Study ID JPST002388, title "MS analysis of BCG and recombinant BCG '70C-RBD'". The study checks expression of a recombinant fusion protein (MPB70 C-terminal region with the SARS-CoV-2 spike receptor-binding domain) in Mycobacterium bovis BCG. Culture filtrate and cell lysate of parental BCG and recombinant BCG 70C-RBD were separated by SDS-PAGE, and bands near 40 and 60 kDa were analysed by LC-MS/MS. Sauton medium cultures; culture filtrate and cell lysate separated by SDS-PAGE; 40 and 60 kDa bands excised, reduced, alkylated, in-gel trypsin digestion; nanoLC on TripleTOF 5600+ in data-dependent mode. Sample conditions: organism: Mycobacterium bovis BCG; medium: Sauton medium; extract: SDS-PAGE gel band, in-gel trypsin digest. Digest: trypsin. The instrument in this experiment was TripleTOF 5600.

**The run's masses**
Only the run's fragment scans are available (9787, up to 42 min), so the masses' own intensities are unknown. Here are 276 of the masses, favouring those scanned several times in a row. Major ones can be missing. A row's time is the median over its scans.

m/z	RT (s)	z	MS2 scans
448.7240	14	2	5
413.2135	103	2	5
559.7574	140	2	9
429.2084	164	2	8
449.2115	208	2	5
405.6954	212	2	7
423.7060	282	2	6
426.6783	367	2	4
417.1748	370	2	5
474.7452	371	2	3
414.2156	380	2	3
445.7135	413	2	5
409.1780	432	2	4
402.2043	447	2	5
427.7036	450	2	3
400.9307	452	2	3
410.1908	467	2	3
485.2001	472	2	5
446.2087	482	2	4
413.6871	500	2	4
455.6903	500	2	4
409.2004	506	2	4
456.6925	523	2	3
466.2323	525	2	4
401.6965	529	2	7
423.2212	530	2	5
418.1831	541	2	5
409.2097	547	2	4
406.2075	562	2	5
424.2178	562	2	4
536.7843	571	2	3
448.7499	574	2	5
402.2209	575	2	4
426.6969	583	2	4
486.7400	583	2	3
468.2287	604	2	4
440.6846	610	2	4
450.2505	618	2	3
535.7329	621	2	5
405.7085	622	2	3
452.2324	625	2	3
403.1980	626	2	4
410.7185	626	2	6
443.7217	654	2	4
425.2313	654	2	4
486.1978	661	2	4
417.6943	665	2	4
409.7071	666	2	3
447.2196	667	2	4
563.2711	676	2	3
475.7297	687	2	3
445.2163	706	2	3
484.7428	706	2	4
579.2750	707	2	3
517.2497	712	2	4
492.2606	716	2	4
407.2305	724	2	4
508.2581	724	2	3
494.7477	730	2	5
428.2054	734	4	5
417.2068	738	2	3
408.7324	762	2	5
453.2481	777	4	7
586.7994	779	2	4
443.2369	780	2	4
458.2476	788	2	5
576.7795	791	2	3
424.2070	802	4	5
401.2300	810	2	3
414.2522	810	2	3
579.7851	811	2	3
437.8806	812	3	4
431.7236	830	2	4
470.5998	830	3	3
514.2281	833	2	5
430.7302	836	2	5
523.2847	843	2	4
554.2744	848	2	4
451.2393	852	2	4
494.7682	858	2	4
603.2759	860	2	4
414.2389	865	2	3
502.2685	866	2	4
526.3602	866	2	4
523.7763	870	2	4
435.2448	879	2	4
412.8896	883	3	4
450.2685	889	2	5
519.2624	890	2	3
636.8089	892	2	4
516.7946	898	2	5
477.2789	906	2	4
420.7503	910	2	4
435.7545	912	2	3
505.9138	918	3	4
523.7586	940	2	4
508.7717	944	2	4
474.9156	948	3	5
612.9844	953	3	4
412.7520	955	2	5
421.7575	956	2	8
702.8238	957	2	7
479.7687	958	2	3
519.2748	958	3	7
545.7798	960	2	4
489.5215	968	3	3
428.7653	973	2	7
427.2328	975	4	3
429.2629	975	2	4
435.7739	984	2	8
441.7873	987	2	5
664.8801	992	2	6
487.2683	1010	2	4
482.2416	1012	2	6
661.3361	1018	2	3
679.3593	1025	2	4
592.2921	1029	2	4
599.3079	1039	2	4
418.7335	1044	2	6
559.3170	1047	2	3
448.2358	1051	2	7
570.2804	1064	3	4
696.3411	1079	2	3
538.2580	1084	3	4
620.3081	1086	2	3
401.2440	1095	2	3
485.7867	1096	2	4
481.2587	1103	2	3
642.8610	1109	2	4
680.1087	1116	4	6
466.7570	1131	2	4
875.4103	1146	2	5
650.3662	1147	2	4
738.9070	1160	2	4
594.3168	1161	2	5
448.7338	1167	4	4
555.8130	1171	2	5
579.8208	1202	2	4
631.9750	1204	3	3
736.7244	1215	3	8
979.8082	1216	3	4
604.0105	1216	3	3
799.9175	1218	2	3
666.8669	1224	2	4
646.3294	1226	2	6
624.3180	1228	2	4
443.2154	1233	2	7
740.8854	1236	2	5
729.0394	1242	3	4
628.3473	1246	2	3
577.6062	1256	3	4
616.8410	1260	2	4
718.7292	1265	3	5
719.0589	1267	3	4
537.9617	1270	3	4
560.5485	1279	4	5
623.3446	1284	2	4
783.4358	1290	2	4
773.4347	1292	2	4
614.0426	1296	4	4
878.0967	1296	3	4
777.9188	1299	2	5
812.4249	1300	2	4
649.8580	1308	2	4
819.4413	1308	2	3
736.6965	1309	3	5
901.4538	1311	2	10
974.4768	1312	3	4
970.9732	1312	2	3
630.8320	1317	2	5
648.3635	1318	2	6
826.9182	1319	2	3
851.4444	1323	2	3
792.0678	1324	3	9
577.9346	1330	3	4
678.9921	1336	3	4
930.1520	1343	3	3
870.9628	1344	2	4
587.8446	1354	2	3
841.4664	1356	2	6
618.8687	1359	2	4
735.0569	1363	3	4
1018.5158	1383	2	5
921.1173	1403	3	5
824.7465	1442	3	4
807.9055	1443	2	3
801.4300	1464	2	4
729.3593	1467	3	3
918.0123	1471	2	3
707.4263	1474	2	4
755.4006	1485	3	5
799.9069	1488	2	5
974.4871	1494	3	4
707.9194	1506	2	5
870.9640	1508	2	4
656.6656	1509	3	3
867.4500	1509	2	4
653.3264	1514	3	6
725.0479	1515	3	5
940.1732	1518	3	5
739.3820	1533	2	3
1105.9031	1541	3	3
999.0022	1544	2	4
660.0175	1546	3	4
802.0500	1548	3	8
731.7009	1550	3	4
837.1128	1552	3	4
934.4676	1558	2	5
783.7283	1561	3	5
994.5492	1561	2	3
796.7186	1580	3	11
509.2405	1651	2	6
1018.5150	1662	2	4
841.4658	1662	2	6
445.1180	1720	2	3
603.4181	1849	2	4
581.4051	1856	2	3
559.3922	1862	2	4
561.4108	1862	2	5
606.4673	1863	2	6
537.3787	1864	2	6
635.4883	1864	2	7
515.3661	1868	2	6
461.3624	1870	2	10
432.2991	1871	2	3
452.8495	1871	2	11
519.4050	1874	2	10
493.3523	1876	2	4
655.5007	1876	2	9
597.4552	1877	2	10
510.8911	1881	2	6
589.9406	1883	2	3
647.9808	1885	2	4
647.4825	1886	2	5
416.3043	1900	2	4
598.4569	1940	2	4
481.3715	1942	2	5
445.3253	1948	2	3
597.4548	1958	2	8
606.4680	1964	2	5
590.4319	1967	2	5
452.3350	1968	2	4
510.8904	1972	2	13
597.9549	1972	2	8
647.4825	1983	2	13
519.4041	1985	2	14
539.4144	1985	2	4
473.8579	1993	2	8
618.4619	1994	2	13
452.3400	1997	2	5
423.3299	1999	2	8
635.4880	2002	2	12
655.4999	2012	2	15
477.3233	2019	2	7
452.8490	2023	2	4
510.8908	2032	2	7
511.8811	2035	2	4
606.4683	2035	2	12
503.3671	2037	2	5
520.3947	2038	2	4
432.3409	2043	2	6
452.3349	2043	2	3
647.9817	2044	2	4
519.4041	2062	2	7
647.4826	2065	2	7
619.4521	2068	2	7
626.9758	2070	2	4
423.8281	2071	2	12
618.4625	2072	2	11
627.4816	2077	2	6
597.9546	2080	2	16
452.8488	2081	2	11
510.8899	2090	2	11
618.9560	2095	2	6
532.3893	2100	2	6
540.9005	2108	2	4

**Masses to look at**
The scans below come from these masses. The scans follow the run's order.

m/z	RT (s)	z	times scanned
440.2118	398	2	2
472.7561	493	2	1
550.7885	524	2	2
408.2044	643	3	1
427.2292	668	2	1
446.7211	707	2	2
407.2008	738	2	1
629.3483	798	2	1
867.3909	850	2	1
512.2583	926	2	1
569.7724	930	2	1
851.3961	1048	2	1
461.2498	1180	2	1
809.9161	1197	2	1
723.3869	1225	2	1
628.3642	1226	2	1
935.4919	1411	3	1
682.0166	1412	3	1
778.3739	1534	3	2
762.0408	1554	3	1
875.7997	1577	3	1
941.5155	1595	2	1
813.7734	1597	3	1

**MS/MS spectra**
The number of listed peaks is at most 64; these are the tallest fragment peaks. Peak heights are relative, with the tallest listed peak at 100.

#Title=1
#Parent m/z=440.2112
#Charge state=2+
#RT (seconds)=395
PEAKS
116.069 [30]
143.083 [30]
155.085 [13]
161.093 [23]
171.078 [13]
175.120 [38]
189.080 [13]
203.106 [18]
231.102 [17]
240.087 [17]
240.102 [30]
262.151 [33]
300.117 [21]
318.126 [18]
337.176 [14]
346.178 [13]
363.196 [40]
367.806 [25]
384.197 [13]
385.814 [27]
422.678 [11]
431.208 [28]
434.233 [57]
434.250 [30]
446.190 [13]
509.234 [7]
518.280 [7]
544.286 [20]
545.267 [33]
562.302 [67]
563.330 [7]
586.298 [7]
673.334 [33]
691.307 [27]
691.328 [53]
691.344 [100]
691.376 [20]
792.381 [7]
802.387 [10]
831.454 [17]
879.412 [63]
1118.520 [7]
Fragment assignments:
y1 175.120
y2 262.151
y3 363.196
y4 434.233
y5 562.302
y6 691.344
y6^2 346.178
y7 792.381
b2 189.080
b3 318.126
b4 446.190
y5-H2O 544.286
y5-NH3 545.267
y6-H2O 673.334
y6-H2O^2 337.176
b2-H2O 171.078
b3-H2O 300.117
a2 161.093
prec-H2O^2 431.208
prec 879.412
internal TE-CO 203.106
internal TE 231.102
Matches:
1. STEQATSR | 0.99

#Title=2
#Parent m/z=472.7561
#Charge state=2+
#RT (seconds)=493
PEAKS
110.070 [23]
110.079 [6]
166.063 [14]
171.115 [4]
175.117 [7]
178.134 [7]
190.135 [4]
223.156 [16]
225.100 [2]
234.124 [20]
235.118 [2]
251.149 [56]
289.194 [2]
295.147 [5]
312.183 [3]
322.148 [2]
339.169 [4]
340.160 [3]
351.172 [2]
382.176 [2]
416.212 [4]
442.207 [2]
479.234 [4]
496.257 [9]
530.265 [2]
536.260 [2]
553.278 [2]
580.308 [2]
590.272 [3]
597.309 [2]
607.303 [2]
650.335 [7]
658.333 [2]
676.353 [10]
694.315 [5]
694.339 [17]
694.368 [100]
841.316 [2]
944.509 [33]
Fragment assignments:
y1 175.117
y2 312.183
y4 496.257
y5 597.309
y6 694.368
y7^2 416.212
b2 251.149
y2-NH3 295.147
y3-NH3 382.176
y4-NH3 479.234
y6-H2O 676.353
y6-NH3^2 339.169
a2 223.156
prec 944.509
internal SH 225.100
internal HP 235.118
internal PSH 322.148
Imm-H 110.070
Matches:
1. LHPTPSHR | 0.99

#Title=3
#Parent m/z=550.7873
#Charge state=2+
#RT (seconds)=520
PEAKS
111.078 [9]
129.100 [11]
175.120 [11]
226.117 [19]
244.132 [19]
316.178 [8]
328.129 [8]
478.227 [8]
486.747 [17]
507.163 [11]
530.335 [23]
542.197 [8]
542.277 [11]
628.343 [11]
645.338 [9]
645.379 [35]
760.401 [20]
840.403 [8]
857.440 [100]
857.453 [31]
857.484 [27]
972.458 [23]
Fragment assignments:
y1 175.120
y4 530.335
y5 645.379
y6 760.401
y7 857.453
y8^2 486.747
b2 244.132
y5-NH3 628.343
y8-NH3^2 478.227
b2-H2O 226.117
prec-NH3^2 542.277
Matches:
1. KDPDDKNIR | 0.99

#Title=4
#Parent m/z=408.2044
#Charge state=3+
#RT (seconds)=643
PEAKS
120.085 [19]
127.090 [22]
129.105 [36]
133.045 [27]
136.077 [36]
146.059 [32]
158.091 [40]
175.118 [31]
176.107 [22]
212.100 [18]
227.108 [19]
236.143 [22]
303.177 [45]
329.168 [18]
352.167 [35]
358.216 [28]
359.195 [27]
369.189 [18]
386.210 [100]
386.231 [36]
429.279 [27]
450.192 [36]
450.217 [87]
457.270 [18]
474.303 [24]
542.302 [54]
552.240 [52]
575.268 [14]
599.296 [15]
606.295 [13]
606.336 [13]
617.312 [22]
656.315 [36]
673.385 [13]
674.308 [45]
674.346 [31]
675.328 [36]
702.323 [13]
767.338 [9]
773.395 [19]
Fragment assignments:
y1 175.118
y3 303.177
y4 450.217
y6 606.295
b3 358.216
b4 457.270
b5 617.312
b6 674.346
b7 773.395
y1-NH3 158.091
y4-CH4SO 386.210
y6-CH4SO 542.302
b5-H2O 599.296
b6-H2O 656.315
b6-NH3^2 329.168
a4 429.279
Imm-C(cam) 133.045
Matches:
1. KTQVC(cam)GVM(ox)AGR | 0.99

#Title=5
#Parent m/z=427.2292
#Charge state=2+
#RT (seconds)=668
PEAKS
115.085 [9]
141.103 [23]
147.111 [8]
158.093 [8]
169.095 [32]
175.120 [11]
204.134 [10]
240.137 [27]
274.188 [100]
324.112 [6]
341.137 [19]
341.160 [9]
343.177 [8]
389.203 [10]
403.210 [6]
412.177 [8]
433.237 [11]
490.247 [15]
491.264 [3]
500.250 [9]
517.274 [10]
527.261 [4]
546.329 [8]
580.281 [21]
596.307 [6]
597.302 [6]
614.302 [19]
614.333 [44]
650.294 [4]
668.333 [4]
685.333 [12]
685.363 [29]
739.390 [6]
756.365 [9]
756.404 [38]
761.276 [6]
Fragment assignments:
y1 175.120
y2 274.188
y3 389.203
y4 517.274
y5 614.333
y6 685.363
y6^2 343.177
y7 756.404
b2 169.095
b3 240.137
b6 580.281
y1-NH3 158.093
y4-NH3 500.250
y5-H2O 596.307
y5-NH3 597.302
y6-NH3 668.333
y7-NH3 739.390
a2 141.103
Matches:
1. PAAPQDVR | 0.99

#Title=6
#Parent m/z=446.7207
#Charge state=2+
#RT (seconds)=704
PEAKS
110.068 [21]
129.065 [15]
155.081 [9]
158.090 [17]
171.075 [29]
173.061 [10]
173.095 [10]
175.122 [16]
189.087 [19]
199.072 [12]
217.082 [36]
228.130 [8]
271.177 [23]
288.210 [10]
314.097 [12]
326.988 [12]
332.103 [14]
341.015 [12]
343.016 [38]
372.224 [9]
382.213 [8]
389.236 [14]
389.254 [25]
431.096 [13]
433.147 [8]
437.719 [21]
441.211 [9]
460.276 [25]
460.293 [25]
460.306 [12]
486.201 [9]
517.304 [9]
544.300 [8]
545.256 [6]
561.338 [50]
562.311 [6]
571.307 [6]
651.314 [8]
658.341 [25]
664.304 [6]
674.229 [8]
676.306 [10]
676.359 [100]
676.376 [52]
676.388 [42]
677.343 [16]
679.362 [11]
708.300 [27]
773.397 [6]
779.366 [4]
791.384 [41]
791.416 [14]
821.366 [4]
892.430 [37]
Fragment assignments:
y1 175.122
y2 288.210
y3 389.254
y4 460.293
y5 561.338
y6 676.359
y7 791.384
b2 217.082
b3 332.103
b4 433.147
y1-NH3 158.090
y2-NH3 271.177
y3-NH3 372.224
y5-NH3 544.300
y6-H2O 658.341
y7-H2O 773.397
b2-H2O 199.072
b3-H2O 314.097
b5-H2O 486.201
a2 189.087
prec-H2O^2 437.719
prec 892.430
internal TA-H2O 155.081
internal TA 173.095
Matches:
1. TDDTATLR | 0.99

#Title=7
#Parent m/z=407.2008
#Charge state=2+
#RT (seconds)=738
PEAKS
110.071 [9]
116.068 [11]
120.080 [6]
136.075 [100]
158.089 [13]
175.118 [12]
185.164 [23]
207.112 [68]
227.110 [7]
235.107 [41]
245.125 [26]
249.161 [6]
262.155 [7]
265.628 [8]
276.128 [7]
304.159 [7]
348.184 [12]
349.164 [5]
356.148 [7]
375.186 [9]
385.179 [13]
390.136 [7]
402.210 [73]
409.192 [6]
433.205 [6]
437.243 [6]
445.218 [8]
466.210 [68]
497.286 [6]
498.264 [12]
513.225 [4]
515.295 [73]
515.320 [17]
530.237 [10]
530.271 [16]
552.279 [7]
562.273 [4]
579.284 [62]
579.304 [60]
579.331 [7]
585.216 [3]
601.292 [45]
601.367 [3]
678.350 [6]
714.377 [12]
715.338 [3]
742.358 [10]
Fragment assignments:
y1 175.118
y2 262.155
y3 409.192
y4 466.210
y5 579.284
y6 742.358
b2 235.107
b3 348.184
y1-NH3 158.089
y2-NH3 245.125
y4-CH4SO 402.210
y5-CH4SO 515.295
y5-NH3 562.273
y6-CH4SO 678.350
a2 207.112
Imm-Y 136.075
Matches:
1. AYLGM(ox)SR | 0.99

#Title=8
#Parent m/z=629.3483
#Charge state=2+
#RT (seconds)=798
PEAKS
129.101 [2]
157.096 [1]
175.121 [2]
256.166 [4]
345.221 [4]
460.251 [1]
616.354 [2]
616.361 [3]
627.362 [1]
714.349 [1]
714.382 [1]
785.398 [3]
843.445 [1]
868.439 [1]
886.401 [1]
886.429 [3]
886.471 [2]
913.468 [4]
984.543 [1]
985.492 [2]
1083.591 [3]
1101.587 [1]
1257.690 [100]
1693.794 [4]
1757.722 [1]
Fragment assignments:
y1 175.121
y3 345.221
y4 460.251
y5 616.354
y10 1101.587
b2 157.096
b3 256.166
b9 913.468
b11 1083.591
y6-NH3 714.349
y7-NH3 785.398
y8-NH3 886.429
y9-H2O 984.543
y9-NH3 985.492
a2 129.101
prec 1257.690
Matches:
1. GVVVTADRDVAR | 0.99

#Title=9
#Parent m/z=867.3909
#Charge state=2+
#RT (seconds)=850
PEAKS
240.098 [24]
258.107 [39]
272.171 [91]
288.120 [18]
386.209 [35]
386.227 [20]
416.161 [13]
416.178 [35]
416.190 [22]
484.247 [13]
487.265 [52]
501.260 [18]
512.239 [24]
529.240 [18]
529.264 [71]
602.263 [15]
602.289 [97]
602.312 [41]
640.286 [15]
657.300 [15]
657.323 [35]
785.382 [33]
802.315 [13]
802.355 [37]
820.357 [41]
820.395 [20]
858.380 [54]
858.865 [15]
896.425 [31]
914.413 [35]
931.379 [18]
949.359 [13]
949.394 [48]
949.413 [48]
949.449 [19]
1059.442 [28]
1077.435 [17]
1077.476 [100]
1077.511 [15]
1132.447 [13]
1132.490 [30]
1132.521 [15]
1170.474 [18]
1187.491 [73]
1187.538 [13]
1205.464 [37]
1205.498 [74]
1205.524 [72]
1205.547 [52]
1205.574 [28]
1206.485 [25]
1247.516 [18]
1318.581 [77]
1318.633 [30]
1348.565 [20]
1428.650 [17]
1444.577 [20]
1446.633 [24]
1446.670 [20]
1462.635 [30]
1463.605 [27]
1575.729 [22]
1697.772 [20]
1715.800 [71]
Fragment assignments:
y2 272.171
y3 386.209
y4 487.265
y5 602.289
y6 820.357
y7 949.394
y8 1077.476
y9 1205.524
y10 1318.581
y11 1446.670
y12 1575.729
b3 288.120
b4 416.178
b5 529.264
b6 657.323
b7 785.382
b8 914.413
b9 1132.490
b10 1247.516
b11 1348.565
b12 1462.635
y6-H2O 802.355
y7-H2O 931.379
y8-H2O 1059.442
y9-H2O 1187.491
y11-H2O 1428.650
b5-NH3 512.239
b6-NH3 640.286
b8-H2O 896.425
b12-H2O 1444.577
a5 501.260
prec-H2O^2 858.380
prec-NH3^2 858.865
internal EQ-H2O 240.098
internal EQ 258.107
Matches:
1. SAEQIQQEW(diox)DTNPR | 0.90

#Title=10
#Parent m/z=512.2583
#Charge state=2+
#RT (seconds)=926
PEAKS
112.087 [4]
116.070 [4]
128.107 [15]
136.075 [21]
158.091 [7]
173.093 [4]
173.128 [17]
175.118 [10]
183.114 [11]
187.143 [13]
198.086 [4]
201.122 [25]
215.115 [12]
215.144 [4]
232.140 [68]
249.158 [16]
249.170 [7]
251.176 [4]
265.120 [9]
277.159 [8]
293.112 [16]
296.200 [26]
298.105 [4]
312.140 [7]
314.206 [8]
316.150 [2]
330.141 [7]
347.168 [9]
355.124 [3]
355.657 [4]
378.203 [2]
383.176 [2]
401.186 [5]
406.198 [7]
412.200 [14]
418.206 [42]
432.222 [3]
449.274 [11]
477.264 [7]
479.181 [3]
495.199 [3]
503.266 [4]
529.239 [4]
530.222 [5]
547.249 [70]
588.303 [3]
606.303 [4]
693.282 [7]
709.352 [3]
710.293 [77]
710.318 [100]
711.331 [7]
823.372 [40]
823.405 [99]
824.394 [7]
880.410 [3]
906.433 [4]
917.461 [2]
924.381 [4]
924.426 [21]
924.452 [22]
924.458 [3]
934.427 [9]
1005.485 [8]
Fragment assignments:
y1 175.118
y2 232.140
y3 347.168
y4 418.206
y5 547.249
y6 710.318
y6^2 355.657
y7 823.405
y7^2 412.200
y8 924.452
b2 201.122
b3 314.206
b4 477.264
b5 606.303
y1-NH3 158.091
y2-NH3 215.115
y3-NH3 330.141
y4-NH3 401.186
y5-H2O 529.239
y5-NH3 530.222
y5-H2O^2 265.120
y6-NH3 693.282
y8-H2O 906.433
b2-H2O 183.114
b3-H2O 296.200
b5-H2O 588.303
a2 173.128
a4 449.274
prec-H2O^2 503.266
internal LY-CO 249.158
internal LY 277.159
internal YE 293.112
internal TLY 378.203
internal LYE 406.198
internal YEAD 479.181
Imm-R-NH3 112.087
Imm-Y 136.075
y6 M+1 711.331
Matches:
1. VTLYEADGR | 0.99

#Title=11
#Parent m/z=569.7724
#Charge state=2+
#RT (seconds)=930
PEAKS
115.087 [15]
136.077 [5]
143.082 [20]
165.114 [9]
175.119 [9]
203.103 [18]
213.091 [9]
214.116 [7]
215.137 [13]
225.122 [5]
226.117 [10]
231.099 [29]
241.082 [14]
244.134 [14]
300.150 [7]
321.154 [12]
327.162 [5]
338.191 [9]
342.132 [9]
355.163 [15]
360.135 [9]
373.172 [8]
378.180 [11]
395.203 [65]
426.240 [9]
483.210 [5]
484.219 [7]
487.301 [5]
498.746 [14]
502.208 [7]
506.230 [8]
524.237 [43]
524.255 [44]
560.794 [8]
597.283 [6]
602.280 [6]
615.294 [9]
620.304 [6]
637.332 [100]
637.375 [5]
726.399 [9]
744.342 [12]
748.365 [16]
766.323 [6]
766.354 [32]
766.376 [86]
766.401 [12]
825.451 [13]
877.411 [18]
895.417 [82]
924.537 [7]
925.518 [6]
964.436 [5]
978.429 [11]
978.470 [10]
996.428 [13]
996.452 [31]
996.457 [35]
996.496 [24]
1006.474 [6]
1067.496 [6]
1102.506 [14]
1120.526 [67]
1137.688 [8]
Fragment assignments:
y1 175.119
y2 338.191
y3 395.203
y4 524.255
y5 637.332
y6 766.376
y7 895.417
y8 996.457
y8^2 498.746
y9 1067.496
b2 143.082
b3 244.134
b4 373.172
b5 502.208
b6 615.294
b7 744.342
b9 964.436
y2-NH3 321.154
y3-NH3 378.180
y4-H2O 506.230
y5-NH3 620.304
y6-H2O 748.365
y7-H2O 877.411
y8-H2O 978.470
b3-H2O 226.117
b4-H2O 355.163
b5-H2O 484.219
b6-H2O 597.283
a2 115.087
internal TE-CO 203.103
internal TE-H2O 213.091
internal TE 231.099
internal TEE-H2O 342.132
internal TEE 360.135
Imm-Y 136.077
Matches:
1. AATEELEGYR | 0.99

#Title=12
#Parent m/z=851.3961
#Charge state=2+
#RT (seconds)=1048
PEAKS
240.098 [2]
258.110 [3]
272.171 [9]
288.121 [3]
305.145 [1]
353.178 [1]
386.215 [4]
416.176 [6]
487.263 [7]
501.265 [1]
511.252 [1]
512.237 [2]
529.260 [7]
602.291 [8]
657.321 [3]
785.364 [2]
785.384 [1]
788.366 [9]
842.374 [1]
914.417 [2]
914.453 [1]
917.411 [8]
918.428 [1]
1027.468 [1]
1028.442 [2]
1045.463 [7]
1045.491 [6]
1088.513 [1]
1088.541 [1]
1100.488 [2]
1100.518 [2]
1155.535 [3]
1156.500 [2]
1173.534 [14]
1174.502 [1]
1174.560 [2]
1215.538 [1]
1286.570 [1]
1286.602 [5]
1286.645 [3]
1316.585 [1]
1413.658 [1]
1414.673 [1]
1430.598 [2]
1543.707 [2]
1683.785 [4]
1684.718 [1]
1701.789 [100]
Compared with scan 9, this peptide measures about 31.99 Da lighter. Recurring here: that scan's b5, b6, b7, b8, y2, y3, y4 and y5. Moved by the same mass: that scan's b9 to 1100.488, b10 to 1215.538, b11 to 1316.585, y6 to 788.366, y7 to 917.411.
Fragment assignments:
y2 272.171
y3 386.215
y4 487.263
y5 602.291
y6 788.366
y7 917.411
y8 1045.463
y9 1173.534
y10 1286.602
y11 1414.673
y12 1543.707
b3 288.121
b4 416.176
b5 529.260
b6 657.321
b7 785.384
b8 914.417
b9 1100.488
b10 1215.538
b11 1316.585
b12 1430.598
y8-H2O 1027.468
y8-NH3 1028.442
y9-H2O 1155.535
y9-NH3 1156.500
b5-H2O 511.252
b5-NH3 512.237
a5 501.265
prec-H2O^2 842.374
prec 1701.789
internal EQ-H2O 240.098
internal EQ 258.110
y7 M+1 918.428
Matches:
1. SAEQIQQEWDTNPR | 0.99

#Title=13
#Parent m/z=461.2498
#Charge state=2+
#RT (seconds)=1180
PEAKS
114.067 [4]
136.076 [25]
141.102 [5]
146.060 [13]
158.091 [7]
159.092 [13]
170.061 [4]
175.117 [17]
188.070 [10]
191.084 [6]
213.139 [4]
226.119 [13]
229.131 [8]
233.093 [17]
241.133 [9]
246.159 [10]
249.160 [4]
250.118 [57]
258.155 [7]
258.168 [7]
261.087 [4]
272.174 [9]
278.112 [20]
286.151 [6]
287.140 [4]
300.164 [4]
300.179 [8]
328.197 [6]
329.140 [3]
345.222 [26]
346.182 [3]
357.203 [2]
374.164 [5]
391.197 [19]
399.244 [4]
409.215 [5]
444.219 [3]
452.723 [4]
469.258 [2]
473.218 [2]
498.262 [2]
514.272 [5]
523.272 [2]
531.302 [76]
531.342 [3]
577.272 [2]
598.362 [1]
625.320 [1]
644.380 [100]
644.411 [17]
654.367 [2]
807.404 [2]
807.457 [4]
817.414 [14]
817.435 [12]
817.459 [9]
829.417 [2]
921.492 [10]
Fragment assignments:
y1 175.117
y2 246.159
y3 345.222
y4 531.302
y5 644.380
y6 807.457
b2 278.112
b3 391.197
b4 577.272
y1-NH3 158.091
y2-NH3 229.131
y3-NH3 328.197
y4-NH3 514.272
b2-NH3 261.087
b3-NH3 374.164
a2 250.118
prec-NH3^2 452.723
prec 921.492
internal WV-CO 258.155
internal WV 286.151
internal LWV 399.244
Imm-Y 136.076
Imm-W 159.092
Matches:
1. NYLWVAR | 0.99

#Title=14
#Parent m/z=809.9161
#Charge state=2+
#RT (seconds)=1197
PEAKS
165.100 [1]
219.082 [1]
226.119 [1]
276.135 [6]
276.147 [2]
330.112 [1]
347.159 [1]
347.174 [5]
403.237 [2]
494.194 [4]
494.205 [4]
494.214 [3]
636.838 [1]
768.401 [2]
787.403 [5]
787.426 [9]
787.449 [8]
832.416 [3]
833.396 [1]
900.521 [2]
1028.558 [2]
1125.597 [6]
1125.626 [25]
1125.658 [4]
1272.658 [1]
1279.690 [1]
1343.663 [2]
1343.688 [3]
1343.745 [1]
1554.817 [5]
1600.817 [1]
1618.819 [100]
Fragment assignments:
y3 403.237
y7 787.426
y8 900.521
y9 1028.558
y10 1125.626
y11 1272.658
y11^2 636.838
y12 1343.688
b2 276.135
b3 347.174
b4 494.205
b7 832.416
y12-CH4SO 1279.690
b7-CH4SO 768.401
prec 1618.819
Matches:
1. FQAM(ox)PQLPSTVLDR | 0.99

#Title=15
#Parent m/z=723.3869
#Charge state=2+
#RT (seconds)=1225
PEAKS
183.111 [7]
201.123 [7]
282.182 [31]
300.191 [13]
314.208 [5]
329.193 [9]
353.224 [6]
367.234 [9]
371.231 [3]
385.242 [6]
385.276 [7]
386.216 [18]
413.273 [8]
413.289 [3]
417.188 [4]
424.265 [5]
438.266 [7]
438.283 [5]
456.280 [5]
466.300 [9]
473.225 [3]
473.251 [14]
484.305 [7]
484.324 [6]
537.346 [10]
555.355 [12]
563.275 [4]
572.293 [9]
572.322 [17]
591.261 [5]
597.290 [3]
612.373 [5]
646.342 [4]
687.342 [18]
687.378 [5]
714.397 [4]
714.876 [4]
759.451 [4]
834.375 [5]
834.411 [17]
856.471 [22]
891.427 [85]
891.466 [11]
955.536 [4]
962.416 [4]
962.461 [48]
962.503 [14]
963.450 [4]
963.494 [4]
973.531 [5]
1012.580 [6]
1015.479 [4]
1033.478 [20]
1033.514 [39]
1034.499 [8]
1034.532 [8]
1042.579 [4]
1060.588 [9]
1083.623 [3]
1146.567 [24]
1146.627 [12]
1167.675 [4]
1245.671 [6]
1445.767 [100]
Fragment assignments:
y3 329.193
y4 386.216
y5 473.251
y6 572.322
y7 687.342
y8 834.411
y9 891.427
y10 962.461
y11 1033.514
y12 1146.567
y13 1245.671
b2 201.123
b3 300.191
b4 413.273
b5 484.305
b6 555.355
b7 612.373
b8 759.451
b10 973.531
b11 1060.588
y10-NH3^2 473.225
y11-H2O 1015.479
b2-H2O 183.111
b3-H2O 282.182
b5-H2O 466.300
b6-H2O 537.346
b9-H2O 856.471
b10-H2O 955.536
b11-H2O 1042.579
a4 385.276
prec-H2O^2 714.397
prec-NH3^2 714.876
prec 1445.767
internal TVI 314.208
internal TVIA 385.242
y10 M+1 963.450
y11 M+1 1034.532
Matches:
1. VTVIAAGFDVSGPGR | 0.99

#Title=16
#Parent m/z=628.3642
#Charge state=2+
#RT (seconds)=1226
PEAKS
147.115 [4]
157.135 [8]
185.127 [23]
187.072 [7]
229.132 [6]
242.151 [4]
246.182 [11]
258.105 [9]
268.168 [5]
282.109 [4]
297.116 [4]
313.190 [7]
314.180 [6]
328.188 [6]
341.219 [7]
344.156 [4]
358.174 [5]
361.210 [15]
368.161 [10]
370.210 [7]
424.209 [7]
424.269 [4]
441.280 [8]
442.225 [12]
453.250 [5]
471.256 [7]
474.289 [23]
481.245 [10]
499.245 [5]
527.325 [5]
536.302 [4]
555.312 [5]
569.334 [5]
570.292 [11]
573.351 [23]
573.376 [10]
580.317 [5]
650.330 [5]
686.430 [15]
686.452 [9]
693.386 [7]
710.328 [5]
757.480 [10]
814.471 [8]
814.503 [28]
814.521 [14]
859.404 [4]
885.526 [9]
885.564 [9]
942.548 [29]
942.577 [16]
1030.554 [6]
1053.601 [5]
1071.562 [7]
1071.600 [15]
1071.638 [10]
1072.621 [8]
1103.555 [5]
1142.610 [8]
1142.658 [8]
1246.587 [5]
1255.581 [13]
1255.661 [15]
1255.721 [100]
Fragment assignments:
y1 147.115
y2 246.182
y3 361.210
y4 474.289
y5 573.351
y6 686.452
y7 757.480
y8 814.503
y9 885.526
y10 942.548
y11 1071.600
y11^2 536.302
y12 1142.658
b2 185.127
b3 314.180
b5 442.225
b6 499.245
b7 570.292
y11-H2O 1053.601
b5-H2O 424.209
b6-H2O 481.245
a2 157.135
a6 471.256
prec 1255.721
internal EG 187.072
internal GAL 242.151
internal AEG 258.105
internal AGAL 313.190
internal VLD 328.188
internal GALV 341.219
y11 M+1 1072.621
Matches:
1. LAEGAGALVLDVK | 0.99

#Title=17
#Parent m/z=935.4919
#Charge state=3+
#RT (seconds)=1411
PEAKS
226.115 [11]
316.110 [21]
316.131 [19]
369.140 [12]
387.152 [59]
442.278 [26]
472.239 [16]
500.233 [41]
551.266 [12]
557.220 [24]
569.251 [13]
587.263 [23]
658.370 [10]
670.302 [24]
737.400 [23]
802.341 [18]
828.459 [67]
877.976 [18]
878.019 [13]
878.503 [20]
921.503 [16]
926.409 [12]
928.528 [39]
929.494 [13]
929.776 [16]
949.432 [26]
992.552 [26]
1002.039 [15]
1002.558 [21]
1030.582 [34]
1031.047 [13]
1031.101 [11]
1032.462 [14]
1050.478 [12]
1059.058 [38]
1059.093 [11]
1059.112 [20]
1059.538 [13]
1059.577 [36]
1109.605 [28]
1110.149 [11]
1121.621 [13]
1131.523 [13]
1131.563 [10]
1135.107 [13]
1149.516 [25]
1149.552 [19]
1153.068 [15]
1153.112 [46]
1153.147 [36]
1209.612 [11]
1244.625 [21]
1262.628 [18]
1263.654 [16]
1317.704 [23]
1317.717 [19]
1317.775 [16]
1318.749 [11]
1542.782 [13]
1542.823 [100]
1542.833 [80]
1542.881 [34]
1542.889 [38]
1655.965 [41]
Fragment assignments:
y4 442.278
y7 737.400
y9 921.503
y10 992.552
y11 1121.621
y13 1317.717
y15 1542.833
y16 1655.965
y16^2 828.459
y17^2 878.019
y18^2 928.528
y19^2 1002.039
y20^2 1030.582
y21^2 1059.093
y22^2 1109.605
y23^2 1153.112
y24^2 1209.612
b3 316.110
b4 387.152
b5 500.233
b6 587.263
b9 802.341
b10 949.432
b11 1050.478
b12 1149.552
b13 1262.628
b4-H2O 369.140
b6-H2O 569.251
b7-H2O 670.302
b11-H2O 1032.462
b12-H2O 1131.523
b13-H2O 1244.625
a5 472.239
prec-H2O^3 929.494
internal PQ 226.115
y20^2 M+1 1031.101
Matches:
1. ADEAISTGGFTVLPQPVEAALGTHPAVR | 0.99

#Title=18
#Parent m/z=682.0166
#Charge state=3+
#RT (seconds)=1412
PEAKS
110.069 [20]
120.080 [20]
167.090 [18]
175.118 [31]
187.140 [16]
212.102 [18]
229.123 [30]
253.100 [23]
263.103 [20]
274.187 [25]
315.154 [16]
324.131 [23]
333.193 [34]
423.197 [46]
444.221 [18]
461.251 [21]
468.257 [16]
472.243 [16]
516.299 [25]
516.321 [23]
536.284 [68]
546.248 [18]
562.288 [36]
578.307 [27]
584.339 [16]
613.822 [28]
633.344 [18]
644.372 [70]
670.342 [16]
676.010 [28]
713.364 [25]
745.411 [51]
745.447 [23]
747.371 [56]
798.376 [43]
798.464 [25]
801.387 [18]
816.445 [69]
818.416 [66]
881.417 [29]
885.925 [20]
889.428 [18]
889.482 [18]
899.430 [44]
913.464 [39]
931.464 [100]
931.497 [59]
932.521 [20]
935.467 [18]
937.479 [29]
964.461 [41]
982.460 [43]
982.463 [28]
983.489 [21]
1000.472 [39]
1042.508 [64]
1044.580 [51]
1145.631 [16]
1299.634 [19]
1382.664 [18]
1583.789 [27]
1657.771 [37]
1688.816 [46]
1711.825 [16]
Fragment assignments:
y1 175.118
y2 274.187
y4 516.321
y5 644.372
y6 745.411
y7 816.445
y8 931.497
y9 1044.580
y10 1145.631
b2 253.100
b3 324.131
b4 423.197
b4^2 212.102
b5 536.284
b7 798.376
b8 899.430
b9 1000.472
b12 1299.634
b15 1657.771
b16^2 885.925
b17^2 935.467
y7-H2O 798.464
y8-H2O 913.464
b8-H2O 881.417
b9-H2O 982.463
b13-H2O 1382.664
prec-H2O^3 676.010
internal LD 229.123
internal FD 263.103
internal TQEL 472.243
Imm-H 110.069
Imm-F 120.080
Matches:
1. HDAVLFDTTLDATQELVR | 0.99

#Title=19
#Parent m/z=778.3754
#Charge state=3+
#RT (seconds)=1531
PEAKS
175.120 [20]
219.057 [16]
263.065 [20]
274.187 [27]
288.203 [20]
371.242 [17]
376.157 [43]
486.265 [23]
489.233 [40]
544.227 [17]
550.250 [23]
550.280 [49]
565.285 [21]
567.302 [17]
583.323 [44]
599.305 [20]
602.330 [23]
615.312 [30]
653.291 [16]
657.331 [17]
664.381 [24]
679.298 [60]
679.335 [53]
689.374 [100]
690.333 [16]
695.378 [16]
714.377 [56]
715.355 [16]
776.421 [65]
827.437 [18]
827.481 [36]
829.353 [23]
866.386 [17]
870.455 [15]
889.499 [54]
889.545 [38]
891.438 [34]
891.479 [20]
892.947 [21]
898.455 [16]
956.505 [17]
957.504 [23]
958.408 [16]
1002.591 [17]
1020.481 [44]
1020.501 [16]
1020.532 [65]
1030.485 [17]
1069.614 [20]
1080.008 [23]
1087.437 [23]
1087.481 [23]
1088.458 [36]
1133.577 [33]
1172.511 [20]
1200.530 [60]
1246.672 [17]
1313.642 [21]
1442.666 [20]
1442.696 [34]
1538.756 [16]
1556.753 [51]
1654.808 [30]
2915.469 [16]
Fragment assignments:
y1 175.120
y2 274.187
y4 550.280
y5 679.298
y7 891.479
y8 1020.501
y9 1133.577
y9^2 567.302
y10 1246.672
b6 599.305
b8 829.353
b9 958.408
b10 1087.437
b10^2 544.227
b11 1200.530
b12 1313.642
b12^2 657.331
b13 1442.666
b15 1654.808
b18^2 1030.485
b19^2 1080.008
y4-CH4SO 486.265
y6-CH4SO 714.377
y8-CH4SO 956.505
y10-NH3^2 615.312
y11-H2O^2 679.335
b14-NH3 1538.756
internal VEM(ox) 376.157
internal LVEM(ox) 489.233
Matches:
1. NKADAVDDEELLELVEM(ox)EVR | 0.99

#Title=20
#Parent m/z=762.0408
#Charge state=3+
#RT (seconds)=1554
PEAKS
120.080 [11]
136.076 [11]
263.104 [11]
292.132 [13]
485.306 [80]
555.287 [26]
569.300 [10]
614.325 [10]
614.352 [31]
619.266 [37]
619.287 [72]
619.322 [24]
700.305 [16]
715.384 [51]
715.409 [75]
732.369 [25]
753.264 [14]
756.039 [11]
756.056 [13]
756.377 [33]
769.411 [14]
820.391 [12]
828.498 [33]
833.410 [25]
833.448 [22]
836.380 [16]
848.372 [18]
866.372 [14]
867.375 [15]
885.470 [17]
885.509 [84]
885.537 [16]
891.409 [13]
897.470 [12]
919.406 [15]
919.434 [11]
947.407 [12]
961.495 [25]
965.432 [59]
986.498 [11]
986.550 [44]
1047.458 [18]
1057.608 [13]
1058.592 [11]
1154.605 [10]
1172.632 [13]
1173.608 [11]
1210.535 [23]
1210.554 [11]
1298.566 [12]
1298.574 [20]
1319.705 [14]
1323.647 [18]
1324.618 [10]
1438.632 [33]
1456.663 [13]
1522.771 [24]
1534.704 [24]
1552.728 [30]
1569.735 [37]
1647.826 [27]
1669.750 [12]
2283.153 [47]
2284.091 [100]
Fragment assignments:
y5 485.306
y6 614.352
y7 715.409
y8 828.498
y9 885.509
y10 986.550
y11 1057.608
y12 1172.632
y13 1319.705
b7 753.264
b8 866.372
b9 965.432
b12 1298.566
b14 1456.663
b15 1569.735
y12-H2O 1154.605
b8-H2O 848.372
b9-H2O 947.407
b14-H2O 1438.632
prec-H2O^3 756.039
prec-NH3^3 756.377
internal FD 263.104
internal SFG 292.132
Imm-F 120.080
b8 M+1 867.375
Matches:
1. W(diox)ADSFGGLVFDATGITEPAGLK | 0.80

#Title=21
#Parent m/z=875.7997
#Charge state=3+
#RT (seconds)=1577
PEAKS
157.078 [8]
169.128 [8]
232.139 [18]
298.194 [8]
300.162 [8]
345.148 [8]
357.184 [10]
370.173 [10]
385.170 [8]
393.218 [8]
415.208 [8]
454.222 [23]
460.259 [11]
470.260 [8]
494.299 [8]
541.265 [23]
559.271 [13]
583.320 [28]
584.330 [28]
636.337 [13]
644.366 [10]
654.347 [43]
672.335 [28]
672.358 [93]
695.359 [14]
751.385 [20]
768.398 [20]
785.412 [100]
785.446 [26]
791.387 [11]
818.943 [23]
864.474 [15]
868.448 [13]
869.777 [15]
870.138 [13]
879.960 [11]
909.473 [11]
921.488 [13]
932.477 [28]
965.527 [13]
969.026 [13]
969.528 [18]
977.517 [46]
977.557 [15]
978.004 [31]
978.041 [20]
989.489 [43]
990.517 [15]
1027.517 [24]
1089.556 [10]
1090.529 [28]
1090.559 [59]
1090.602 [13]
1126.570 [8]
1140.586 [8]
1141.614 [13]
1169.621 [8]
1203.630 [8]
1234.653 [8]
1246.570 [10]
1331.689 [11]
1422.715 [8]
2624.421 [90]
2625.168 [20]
Fragment assignments:
y2 232.139
y4 460.259
y7 785.412
y7^2 393.218
y8 932.477
y9 989.489
y10 1090.559
y11 1203.630
y12 1331.689
y18^2 977.517
b6 559.271
b7 672.358
b9 868.448
b10 969.528
b14 1422.715
y7-NH3 768.398
y18-NH3^2 969.026
b6-H2O 541.265
b7-H2O 654.347
b8-H2O 751.385
a7 644.366
prec-H2O^3 869.777
prec-NH3^3 870.138
internal PVEQ 454.222
internal VEQL 470.260
internal PVTPV 494.299
y18^2 M+1 978.004
Matches:
1. TIADTGIPVTPVEQLTGFPEVLDGR | 0.99

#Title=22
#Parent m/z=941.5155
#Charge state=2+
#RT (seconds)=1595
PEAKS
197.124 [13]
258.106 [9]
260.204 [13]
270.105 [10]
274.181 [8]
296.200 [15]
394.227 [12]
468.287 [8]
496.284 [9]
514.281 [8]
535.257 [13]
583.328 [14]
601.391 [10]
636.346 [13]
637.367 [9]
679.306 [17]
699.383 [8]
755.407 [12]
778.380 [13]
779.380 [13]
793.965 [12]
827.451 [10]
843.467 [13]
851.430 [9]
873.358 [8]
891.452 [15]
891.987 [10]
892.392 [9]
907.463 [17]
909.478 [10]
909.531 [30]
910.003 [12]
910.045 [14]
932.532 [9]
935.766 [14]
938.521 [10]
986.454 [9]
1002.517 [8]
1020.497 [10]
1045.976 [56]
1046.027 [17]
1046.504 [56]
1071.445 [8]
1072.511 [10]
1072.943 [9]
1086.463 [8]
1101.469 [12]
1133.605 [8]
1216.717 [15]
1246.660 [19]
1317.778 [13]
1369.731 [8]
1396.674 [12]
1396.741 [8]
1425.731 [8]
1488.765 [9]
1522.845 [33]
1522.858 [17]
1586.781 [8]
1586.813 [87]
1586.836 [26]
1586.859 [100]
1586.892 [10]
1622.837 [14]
Fragment assignments:
y2 260.204
y5 601.391
y12 1216.717
y13 1317.778
y16 1586.836
y17^2 843.467
y18^2 891.987
b2 197.124
b3 296.200
b10 851.430
b15 1396.674
b17 1622.837
y16-CH4SO 1522.858
prec-CH4SO^2 909.531
prec-H2O^2 932.532
prec-CH4SO^2 M+1 910.045
Matches:
1. VPVPGDTGGAAM(ox)VIDLLLK | 0.90

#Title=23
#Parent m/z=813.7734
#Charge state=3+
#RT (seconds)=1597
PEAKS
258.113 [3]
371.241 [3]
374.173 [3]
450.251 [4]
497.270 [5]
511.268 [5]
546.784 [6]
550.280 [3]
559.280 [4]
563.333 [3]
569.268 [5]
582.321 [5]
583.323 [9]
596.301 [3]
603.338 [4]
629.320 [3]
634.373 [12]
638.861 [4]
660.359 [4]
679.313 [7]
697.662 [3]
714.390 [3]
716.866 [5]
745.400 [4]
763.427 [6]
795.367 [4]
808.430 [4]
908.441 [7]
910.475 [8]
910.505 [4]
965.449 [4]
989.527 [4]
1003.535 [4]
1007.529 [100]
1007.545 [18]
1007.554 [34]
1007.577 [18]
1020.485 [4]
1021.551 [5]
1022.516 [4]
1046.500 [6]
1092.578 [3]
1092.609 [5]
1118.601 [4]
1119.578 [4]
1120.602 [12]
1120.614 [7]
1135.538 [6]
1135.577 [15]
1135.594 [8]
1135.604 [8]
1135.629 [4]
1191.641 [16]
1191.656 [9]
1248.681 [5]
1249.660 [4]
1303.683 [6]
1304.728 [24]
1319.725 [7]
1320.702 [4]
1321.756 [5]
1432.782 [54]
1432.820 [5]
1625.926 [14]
Fragment assignments:
y4 450.251
y5 563.333
y6 634.373
y7 763.427
y8 910.475
y9 1007.529
y10 1135.594
y11 1248.681
y12 1319.725
y12^2 660.359
b5 569.268
b7 795.367
b8 908.441
b9 1021.551
b9^2 511.268
b10 1120.602
b11 1191.641
b12 1304.728
b13 1432.782
y7-H2O 745.400
y9-H2O 989.527
y10-NH3 1118.601
y10-H2O^2 559.280
b9-H2O 1003.535
b19-NH3^2 1022.516
a10 1092.609
internal PFE 374.173
Matches:
1. DTSHKPELLVALQPFEALAGFR | 0.99

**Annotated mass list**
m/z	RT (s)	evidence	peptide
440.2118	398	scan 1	STEQATSR
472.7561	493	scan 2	LHPTPSHR
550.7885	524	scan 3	KDPDDKNIR
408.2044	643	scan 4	KTQVC(cam)GVM(ox)AGR
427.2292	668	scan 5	PAAPQDVR
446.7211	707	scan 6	TDDTATLR
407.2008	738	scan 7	AYLGM(ox)SR
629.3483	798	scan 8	GVVVTADRDVAR
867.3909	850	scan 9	SAEQIQQEW(diox)DTNPR
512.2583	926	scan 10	VTLYEADGR
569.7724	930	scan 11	AATEELEGYR
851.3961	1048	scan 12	SAEQIQQEWDTNPR
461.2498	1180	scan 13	NYLWVAR
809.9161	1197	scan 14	FQAM(ox)PQLPSTVLDR
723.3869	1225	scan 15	VTVIAAGFDVSGPGR
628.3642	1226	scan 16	LAEGAGALVLDVK
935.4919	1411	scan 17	ADEAISTGGFTVLPQPVEAALGTHPAVR
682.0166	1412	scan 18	HDAVLFDTTLDATQELVR
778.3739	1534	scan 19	NKADAVDDEELLELVEM(ox)EVR
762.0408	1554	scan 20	W(diox)ADSFGGLVFDATGITEPAGLK (uncertain)
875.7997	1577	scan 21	TIADTGIPVTPVEQLTGFPEVLDGR
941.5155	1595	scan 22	VPVPGDTGGAAM(ox)VIDLLLK
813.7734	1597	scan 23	DTSHKPELLVALQPFEALAGFR